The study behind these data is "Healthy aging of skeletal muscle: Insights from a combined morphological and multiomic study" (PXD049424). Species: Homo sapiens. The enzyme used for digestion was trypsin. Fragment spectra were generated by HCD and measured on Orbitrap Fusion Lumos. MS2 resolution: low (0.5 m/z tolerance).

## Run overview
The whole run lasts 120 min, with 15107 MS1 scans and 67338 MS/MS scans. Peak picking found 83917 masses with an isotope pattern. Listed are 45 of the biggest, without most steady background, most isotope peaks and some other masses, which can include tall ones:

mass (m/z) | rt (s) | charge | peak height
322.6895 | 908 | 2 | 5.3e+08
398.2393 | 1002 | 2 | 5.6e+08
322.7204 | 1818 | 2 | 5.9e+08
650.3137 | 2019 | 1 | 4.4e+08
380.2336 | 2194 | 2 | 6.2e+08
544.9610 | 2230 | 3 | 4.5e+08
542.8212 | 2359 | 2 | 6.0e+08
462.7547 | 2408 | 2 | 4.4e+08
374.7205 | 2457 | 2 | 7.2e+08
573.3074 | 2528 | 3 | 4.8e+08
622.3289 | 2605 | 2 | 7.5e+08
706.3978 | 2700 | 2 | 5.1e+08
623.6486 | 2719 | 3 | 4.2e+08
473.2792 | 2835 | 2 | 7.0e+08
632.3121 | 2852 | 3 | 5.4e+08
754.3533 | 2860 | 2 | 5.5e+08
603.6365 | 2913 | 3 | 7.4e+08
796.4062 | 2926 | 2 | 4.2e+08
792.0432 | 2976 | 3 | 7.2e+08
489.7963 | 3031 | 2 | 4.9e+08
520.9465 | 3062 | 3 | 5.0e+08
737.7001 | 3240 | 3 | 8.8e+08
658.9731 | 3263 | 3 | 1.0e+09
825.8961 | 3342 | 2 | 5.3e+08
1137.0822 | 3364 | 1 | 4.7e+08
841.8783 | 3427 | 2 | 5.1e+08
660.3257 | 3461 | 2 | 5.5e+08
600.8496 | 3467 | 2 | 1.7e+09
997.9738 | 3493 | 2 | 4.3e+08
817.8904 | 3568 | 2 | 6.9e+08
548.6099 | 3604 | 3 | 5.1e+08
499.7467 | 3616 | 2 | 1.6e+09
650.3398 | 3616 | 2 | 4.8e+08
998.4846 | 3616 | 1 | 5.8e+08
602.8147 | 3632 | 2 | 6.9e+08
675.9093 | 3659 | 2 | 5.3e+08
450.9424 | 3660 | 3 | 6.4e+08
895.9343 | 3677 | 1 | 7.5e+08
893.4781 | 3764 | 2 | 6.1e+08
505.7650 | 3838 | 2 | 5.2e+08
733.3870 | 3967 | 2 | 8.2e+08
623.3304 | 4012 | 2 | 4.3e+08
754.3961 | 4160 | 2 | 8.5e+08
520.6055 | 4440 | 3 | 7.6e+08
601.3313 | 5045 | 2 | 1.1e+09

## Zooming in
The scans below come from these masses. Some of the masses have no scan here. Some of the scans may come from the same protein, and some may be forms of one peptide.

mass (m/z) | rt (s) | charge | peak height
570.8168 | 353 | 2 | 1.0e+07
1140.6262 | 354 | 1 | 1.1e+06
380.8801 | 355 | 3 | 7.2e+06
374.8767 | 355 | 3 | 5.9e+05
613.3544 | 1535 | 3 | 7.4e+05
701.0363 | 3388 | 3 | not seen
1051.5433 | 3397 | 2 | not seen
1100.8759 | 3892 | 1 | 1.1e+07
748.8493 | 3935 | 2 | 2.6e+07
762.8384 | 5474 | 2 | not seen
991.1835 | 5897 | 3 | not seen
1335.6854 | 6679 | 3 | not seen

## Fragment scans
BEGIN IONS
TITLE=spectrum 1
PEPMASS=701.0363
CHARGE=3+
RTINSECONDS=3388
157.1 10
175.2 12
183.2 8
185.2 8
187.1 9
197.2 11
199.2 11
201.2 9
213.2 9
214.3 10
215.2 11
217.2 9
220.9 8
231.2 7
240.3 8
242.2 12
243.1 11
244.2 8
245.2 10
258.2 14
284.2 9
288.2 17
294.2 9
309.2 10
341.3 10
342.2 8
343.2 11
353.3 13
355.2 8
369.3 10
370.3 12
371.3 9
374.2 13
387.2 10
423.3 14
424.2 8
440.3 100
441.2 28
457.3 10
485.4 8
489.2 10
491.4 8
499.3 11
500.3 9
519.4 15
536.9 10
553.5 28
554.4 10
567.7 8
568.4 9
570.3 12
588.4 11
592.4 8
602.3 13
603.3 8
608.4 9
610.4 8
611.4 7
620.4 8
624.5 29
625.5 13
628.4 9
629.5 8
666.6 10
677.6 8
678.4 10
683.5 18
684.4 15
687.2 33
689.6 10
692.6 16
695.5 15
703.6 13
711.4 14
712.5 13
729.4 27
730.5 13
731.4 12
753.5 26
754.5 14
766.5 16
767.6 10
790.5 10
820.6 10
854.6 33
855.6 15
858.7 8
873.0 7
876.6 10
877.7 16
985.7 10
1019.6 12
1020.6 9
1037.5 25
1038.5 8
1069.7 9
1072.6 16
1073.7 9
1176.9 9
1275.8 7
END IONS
Peptide call: QLQEETPPGGPLTEALPPAR
Confidence: 99%
Competing matches: none close
Peaks accounted for: y1-H2O = 157.1 | y1 = 175.2 | y4++ = 220.9 | b2 = 242.2 | y3 = 343.2 | b3-NH3 = 353.3 | b3 = 370.3 | y4-NH3 = 423.3 | y4 = 440.3 | y4 M+1 = 441.2 | b4 = 499.3 | b10++ = 519.4 | y5 = 553.5 | y5 M+1 = 554.4 | y6 = 624.5 | y6 M+1 = 625.5 | b5 = 628.4 | y14++ = 687.2 | b6-H2O = 711.4 | b6 = 729.4 | b6 M+1 = 730.5 | y7 = 753.5 | y7 M+1 = 754.5 | y8 = 854.6 | y8 M+1 = 855.6 | b10-H2O = 1019.6 | b10-H2O M+1 = 1020.6 | b10 = 1037.5 | b10 M+1 = 1038.5 | y13 = 1275.8

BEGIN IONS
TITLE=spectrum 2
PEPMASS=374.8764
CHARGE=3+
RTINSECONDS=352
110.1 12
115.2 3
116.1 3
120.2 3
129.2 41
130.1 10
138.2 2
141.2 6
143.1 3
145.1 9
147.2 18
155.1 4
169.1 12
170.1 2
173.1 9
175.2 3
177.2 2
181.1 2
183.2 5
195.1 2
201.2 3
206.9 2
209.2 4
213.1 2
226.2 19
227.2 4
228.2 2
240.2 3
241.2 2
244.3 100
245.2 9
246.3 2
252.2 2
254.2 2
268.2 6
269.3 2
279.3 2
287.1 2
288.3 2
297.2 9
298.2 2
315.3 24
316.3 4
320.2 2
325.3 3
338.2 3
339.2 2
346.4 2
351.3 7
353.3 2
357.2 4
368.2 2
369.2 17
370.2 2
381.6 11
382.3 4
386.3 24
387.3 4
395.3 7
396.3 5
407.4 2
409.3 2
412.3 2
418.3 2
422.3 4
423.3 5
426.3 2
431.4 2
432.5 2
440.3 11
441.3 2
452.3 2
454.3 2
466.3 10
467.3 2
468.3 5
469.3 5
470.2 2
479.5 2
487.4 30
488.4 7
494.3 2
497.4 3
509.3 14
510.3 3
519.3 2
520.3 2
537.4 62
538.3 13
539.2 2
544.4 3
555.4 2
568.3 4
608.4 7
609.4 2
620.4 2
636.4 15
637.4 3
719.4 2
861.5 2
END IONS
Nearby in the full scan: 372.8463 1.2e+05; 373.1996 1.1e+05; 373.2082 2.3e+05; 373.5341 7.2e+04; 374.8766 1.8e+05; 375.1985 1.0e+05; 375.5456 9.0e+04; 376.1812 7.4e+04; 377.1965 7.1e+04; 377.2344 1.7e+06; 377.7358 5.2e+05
Peptide call: EE[-18.0106]KPAVTAAPK
Confidence: 50%
Competing matches: E[-18.0106]EKPAVTAAPK [30%]; EEKPAVT[-18.0106]AAPK [5%]
The doubt is over which residue is modified.
Fragments explained for the first candidate: y1-H2O = 129.2 | y1 = 147.2 | y2-H2O = 226.2 | y2 = 244.3 | y3-H2O = 297.2 | y3 = 315.3 | y4 = 386.3 | y4 M+1 = 387.3 | b9++ = 440.3 | b4 = 466.3 | b4 M+1 = 467.3 | y5 = 487.4 | y10++ = 497.4 | b5-H2O = 519.3 | b5 = 537.4 | b5 M+1 = 538.3 | b6 = 636.4 | b6 M+1 = 637.4 | b9-H2O = 861.5

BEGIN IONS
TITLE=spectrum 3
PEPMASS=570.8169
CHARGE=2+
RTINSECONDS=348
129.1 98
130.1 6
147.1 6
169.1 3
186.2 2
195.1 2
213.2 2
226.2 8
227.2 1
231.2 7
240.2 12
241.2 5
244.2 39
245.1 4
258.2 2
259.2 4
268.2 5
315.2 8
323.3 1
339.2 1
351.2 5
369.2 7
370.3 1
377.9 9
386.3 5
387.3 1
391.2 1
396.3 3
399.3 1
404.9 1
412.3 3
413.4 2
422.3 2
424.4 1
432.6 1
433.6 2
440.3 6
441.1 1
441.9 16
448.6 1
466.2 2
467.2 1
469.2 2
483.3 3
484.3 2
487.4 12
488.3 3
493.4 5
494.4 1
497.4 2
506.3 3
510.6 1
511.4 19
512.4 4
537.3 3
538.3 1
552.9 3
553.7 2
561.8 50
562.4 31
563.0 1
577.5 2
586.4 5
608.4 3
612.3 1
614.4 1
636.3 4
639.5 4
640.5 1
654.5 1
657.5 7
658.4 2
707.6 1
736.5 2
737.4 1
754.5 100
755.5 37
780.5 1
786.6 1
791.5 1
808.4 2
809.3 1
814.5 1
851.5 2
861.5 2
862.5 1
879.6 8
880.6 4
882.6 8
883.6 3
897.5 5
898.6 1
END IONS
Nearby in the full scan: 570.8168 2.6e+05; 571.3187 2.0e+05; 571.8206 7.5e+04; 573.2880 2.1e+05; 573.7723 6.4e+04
Peptide call: EEKPAVTAAPK
Confidence: 99%
Competing matches: none close
Peaks accounted for: y1-H2O = 129.1 | y1 = 147.1 | y2-H2O = 226.2 | a2 = 231.2 | y2 = 244.2 | b2 = 259.2 | y3 = 315.2 | y8++ = 377.9 | y4 = 386.3 | y9++ = 441.9 | y5 = 487.4 | y5 M+1 = 488.3 | y10++ = 506.3 | b5-H2O = 537.3 | precursor-H2O++ = 561.8 | y6 = 586.4 | b6-H2O = 636.3 | y7-H2O = 639.5 | y7-H2O M+1 = 640.5 | y7 = 657.5 | y7 M+1 = 658.4 | y8 = 754.5 | b9-H2O = 879.6 | y9 = 882.6 | y9 M+1 = 883.6 | b9 = 897.5 | b9 M+1 = 898.6

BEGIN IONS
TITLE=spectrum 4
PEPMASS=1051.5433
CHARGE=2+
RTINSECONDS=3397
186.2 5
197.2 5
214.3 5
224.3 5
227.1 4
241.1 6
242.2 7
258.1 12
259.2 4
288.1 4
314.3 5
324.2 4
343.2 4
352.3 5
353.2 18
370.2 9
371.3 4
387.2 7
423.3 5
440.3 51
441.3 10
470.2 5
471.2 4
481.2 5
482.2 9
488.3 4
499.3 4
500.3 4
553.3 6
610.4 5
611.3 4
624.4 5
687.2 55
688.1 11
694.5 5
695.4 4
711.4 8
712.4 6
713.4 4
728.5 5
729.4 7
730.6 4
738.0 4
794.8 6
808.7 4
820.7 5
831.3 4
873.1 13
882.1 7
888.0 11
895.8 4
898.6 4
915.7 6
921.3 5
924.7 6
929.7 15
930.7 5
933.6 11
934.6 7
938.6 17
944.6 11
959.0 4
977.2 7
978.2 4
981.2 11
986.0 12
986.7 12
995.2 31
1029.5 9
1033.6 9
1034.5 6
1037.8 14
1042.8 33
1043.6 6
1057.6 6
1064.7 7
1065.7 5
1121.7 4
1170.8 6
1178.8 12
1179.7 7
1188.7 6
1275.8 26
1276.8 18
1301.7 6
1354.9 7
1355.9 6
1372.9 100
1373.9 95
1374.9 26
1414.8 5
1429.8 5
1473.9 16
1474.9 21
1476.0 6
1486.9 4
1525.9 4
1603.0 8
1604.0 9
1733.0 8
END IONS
Peptide call: QLQEETPPGGPLTEALPPAR isolated at M+1
Confidence: 80%
Competing matches: none close
Peaks accounted for: a2 = 214.3 | b2-H2O = 224.3 | b2 = 242.2 | y3 = 343.2 | b3-H2O = 352.3 | b3-NH3 = 353.2 | b3 = 370.2 | y4-NH3 = 423.3 | y4 = 440.3 | y4 M+1 = 441.3 | b4-NH3 = 482.2 | b4 = 499.3 | y5 = 553.3 | b5-H2O = 610.4 | y6 = 624.4 | y14++ = 687.2 | b6-H2O = 711.4 | b6 = 729.4 | b6 M+1 = 730.6 | y10 = 1064.7 | y10 M+1 = 1065.7 | y11 = 1121.7 | y12 = 1178.8 | y12 M+1 = 1179.7 | y13 = 1275.8 | y13 M+1 = 1276.8 | y14-H2O = 1354.9 | y14 = 1372.9 | y14 M+1 = 1373.9 | y15 = 1473.9 | y16 = 1603.0 | y16 M+1 = 1604.0

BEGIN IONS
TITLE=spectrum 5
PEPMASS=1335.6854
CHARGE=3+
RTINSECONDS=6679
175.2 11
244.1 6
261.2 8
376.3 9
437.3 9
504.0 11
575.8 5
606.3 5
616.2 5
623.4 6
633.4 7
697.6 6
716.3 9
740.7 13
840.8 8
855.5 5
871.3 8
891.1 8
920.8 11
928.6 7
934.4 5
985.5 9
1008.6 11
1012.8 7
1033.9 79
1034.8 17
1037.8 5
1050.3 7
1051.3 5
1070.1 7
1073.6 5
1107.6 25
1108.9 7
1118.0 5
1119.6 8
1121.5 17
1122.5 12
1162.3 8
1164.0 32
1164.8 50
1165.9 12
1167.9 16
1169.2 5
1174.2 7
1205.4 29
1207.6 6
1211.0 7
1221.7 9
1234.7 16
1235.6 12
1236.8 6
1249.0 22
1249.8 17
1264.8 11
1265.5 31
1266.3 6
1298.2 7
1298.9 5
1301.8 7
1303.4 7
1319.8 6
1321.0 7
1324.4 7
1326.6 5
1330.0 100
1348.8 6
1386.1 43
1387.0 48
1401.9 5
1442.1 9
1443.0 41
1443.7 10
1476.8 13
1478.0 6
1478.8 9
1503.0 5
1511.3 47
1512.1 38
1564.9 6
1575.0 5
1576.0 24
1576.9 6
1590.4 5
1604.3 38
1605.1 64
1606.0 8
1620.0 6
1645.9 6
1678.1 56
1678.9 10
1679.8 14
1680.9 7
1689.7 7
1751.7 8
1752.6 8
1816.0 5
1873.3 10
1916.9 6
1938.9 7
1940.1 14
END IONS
Peptide call: no peptide assigned

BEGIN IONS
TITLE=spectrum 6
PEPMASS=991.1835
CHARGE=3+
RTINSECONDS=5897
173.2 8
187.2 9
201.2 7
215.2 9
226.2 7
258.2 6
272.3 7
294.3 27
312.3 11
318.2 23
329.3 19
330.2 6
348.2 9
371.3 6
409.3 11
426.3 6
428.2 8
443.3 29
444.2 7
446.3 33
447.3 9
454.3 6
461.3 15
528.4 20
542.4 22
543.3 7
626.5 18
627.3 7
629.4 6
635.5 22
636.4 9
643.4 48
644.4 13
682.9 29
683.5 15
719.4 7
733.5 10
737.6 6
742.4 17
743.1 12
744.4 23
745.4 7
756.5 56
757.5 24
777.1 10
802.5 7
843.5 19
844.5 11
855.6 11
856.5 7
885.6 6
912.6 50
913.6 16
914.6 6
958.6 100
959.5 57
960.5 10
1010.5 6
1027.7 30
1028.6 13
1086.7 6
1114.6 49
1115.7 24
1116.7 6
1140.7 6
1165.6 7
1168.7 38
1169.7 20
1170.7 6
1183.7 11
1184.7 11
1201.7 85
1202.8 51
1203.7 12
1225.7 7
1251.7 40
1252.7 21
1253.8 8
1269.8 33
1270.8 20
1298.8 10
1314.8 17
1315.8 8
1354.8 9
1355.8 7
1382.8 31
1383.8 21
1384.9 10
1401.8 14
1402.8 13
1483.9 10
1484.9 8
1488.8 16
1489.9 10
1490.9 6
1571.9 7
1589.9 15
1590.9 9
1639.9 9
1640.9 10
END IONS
Peptide call: [+27.9949]-YRIPADVDPLTITSSLSSDGVLTVNGPR
Confidence: 75%
Competing matches: none close
Peaks accounted for: y2 = 272.3 | y3-NH3 = 312.3 | y3 = 329.3 | b2 = 348.2 | y4-NH3 = 426.3 | y4 = 443.3 | b3 = 461.3 | b9++ = 528.4 | y5 = 542.4 | y5 M+1 = 543.3 | y6-NH3 or b11-H2O++ = 626.5 | b5 = 629.4 | b11++ = 635.5 | y6 = 643.4 | y6 M+1 = 644.4 | b13++ = 742.4 | b6 = 744.4 | b6 M+1 = 745.4 | y7 = 756.5 | y7 M+1 = 757.5 | b14-H2O++ = 777.1 | b7 = 843.5 | b7 M+1 = 844.5 | y8 = 855.6 | y8 M+1 = 856.5 | y9 = 912.6 | y9 M+1 = 913.6 | b8 = 958.6 | b8 M+1 = 959.5 | y10-NH3 = 1010.5 | y10 = 1027.7 | y10 M+1 = 1028.6 | y11 = 1114.6 | y11 M+1 = 1115.7 | a10 = 1140.7 | b10 = 1168.7 | b10 M+1 = 1169.7 | y12-H2O = 1183.7 | y12 = 1201.7 | y12 M+1 = 1202.8 | b11-H2O = 1251.7 | b11-H2O M+1 = 1252.7 | b11 = 1269.8 | b11 M+1 = 1270.8 | y13 = 1314.8 | y13 M+1 = 1315.8 | a12 = 1354.8 | b12 = 1382.8 | b12 M+1 = 1383.8 | y14 = 1401.8 | y14 M+1 = 1402.8 | b13 = 1483.9 | b13 M+1 = 1484.9 | y15 = 1488.8 | y15 M+1 = 1489.9 | y16-H2O = 1571.9 | y16 = 1589.9 | y16 M+1 = 1590.9 | b15-H2O = 1639.9

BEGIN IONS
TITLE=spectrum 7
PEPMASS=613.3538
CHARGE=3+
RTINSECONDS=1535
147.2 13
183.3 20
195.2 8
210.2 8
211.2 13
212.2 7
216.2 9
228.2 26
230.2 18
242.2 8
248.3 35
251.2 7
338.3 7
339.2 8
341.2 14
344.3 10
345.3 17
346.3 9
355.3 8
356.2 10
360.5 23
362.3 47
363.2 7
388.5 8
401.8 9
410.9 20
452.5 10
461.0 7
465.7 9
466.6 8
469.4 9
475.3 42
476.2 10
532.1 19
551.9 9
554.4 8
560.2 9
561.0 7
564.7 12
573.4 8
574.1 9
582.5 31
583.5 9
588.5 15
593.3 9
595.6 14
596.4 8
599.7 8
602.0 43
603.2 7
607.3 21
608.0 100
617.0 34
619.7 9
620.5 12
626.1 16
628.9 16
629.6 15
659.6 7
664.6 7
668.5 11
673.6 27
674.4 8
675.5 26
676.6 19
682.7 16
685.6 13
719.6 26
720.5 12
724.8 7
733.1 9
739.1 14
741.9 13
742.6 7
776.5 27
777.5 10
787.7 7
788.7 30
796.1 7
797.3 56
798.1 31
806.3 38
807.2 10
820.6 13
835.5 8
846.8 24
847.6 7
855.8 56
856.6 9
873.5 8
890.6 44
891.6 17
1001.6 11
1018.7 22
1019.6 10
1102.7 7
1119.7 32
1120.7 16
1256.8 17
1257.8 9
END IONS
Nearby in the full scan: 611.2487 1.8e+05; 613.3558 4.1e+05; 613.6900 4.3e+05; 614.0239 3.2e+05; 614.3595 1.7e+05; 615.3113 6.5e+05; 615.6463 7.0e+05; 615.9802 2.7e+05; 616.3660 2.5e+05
Peptide call: IHAVANIGTALK[+27.9949]FLEGR
Confidence: 50%
Competing matches: none close
Peaks accounted for: b4++ = 211.2 | b2 = 251.2 | y3-NH3 = 344.3 | b7++ = 360.5 | b10++ = 475.3 | y9++ = 532.1 | b6-H2O = 588.5 | y11++ = 617.0 | b7 = 719.6 | b7 M+1 = 720.5 | b8 = 776.5 | y7-NH3 = 873.5 | y7 = 890.6 | y7 M+1 = 891.6 | y10-NH3 = 1102.7 | y10 = 1119.7 | y10 M+1 = 1120.7

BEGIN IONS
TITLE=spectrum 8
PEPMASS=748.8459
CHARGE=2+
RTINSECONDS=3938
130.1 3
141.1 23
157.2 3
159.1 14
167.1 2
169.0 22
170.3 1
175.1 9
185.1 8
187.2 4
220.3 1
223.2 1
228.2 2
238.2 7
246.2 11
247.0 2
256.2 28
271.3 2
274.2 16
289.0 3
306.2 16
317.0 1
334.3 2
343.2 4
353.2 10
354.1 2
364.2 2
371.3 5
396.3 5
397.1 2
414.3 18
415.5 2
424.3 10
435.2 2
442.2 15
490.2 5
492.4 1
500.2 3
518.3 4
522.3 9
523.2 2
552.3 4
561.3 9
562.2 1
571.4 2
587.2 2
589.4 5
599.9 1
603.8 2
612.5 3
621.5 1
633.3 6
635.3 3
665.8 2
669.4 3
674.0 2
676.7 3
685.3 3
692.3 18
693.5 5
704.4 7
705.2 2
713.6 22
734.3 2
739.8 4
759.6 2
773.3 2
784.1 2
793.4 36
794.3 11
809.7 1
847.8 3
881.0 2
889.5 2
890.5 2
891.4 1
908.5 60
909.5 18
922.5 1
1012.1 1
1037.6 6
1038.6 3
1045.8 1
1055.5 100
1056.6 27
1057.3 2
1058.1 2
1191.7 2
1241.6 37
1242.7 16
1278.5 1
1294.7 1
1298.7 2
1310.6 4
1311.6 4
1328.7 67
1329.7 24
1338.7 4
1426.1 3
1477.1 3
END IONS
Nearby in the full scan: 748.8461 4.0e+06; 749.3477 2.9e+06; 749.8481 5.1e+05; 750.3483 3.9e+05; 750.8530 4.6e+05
Peptide call: APSWFDTGLSEMR
Confidence: 99%
Competing matches: none close
Peaks accounted for: a2 = 141.1 | y1-H2O = 157.2 | immonium W = 159.1 | b2 = 169.0 | y1 = 175.1 | a3 = 228.2 | b3-H2O = 238.2 | b3 = 256.2 | y2 = 306.2 | a4 = 414.3 | b4-H2O = 424.3 | y3 = 435.2 | b4 = 442.2 | y4 = 522.3 | y4 M+1 = 523.2 | a5 = 561.3 | b5-H2O = 571.4 | b5 = 589.4 | y5 = 635.3 | y6 = 692.3 | y6 M+1 = 693.5 | b6 = 704.4 | b6 M+1 = 705.2 | y12++ = 713.6 | y7 = 793.4 | y7 M+1 = 794.3 | y8-H2O = 890.5 | y8 = 908.5 | y8 M+1 = 909.5 | y9-H2O = 1037.6 | y9-H2O M+1 = 1038.6 | y9 = 1055.5 | y9 M+1 = 1056.6 | y10 = 1241.6 | y10 M+1 = 1242.7 | y11-H2O = 1310.6 | y11 = 1328.7 | y11 M+1 = 1329.7

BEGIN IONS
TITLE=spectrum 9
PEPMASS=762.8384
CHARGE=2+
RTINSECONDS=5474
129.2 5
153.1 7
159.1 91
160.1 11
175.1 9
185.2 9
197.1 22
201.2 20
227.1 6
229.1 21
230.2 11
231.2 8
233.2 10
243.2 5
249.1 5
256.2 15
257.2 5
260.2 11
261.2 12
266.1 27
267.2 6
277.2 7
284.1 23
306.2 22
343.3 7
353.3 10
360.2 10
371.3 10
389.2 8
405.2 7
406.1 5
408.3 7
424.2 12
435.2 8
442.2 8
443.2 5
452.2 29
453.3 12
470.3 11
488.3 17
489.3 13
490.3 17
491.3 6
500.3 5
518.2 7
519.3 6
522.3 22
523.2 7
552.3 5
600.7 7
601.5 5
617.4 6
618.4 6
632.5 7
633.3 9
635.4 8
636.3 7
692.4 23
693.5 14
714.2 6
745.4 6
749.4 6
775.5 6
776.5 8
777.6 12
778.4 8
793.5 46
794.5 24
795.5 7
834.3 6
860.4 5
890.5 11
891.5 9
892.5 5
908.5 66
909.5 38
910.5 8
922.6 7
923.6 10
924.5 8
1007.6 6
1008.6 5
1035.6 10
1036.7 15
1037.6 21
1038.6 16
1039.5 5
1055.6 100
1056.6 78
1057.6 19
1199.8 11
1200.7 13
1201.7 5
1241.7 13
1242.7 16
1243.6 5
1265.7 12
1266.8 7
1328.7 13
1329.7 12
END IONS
Compared with scan 8, this peptide measures about 27.98 Da heavier. Recurring here: scan 8's y4, y5, y6, y7, y8, y9, y10 and y11. Moved by the same mass: scan 8's b2 to 197.1, b3 to 284.1, b4 to 470.3.
Peptide call: [+27.9949]-APSWFDTGLSEMR
Confidence: 85%
Competing matches: none close
Peaks accounted for: immonium W = 159.1 | y1 = 175.1 | b2 = 197.1 | a3 = 256.2 | b3-H2O = 266.1 | b3 = 284.1 | y2 = 306.2 | y3 = 435.2 | a4 = 442.2 | b4-H2O = 452.2 | b4-H2O M+1 = 453.3 | b4 = 470.3 | y4 = 522.3 | y4 M+1 = 523.2 | y5 = 635.4 | y6 = 692.4 | y7-H2O = 775.5 | y7-NH3 = 776.5 | y7 = 793.5 | y7 M+1 = 794.5 | b8 = 890.5 | y8 = 908.5 | y8 M+1 = 909.5 | y9 = 1055.6 | y9 M+1 = 1056.6 | y10 = 1241.7 | y11 = 1328.7 | y11 M+1 = 1329.7

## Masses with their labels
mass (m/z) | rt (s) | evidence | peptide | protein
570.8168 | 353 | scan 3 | EEKPAVTAAPK | CRYAB
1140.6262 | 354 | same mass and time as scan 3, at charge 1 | EEKPAVTAAPK | CRYAB
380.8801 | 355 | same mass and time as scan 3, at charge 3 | EEKPAVTAAPK | CRYAB
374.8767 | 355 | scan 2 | EE[-18.0106]KPAVTAAPK (site uncertain) | CRYAB
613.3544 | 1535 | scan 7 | IHAVANIGTALK[+27.9949]FLEGR (only a guess) | SYNE1, if the peptide is right
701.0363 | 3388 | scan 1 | QLQEETPPGGPLTEALPPAR | NDUFB9
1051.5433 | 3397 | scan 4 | QLQEETPPGGPLTEALPPAR isolated at M+1 (uncertain) | NDUFB9, if the peptide is right
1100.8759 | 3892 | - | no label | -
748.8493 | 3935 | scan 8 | APSWFDTGLSEMR | CRYAB
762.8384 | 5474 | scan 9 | [+27.9949]-APSWFDTGLSEMR | CRYAB
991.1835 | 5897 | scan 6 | [+27.9949]-YRIPADVDPLTITSSLSSDGVLTVNGPR (uncertain) | CRYAB, if the peptide is right
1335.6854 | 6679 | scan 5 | no label | -

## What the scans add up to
- Scans 2, 3, 8 and 9: 2 peptides of Alpha-crystallin B chain (CRYAB, P02511). These scans cover residues 57-69 and 164-174 of its 175 residues. Scan 6 may belong here too.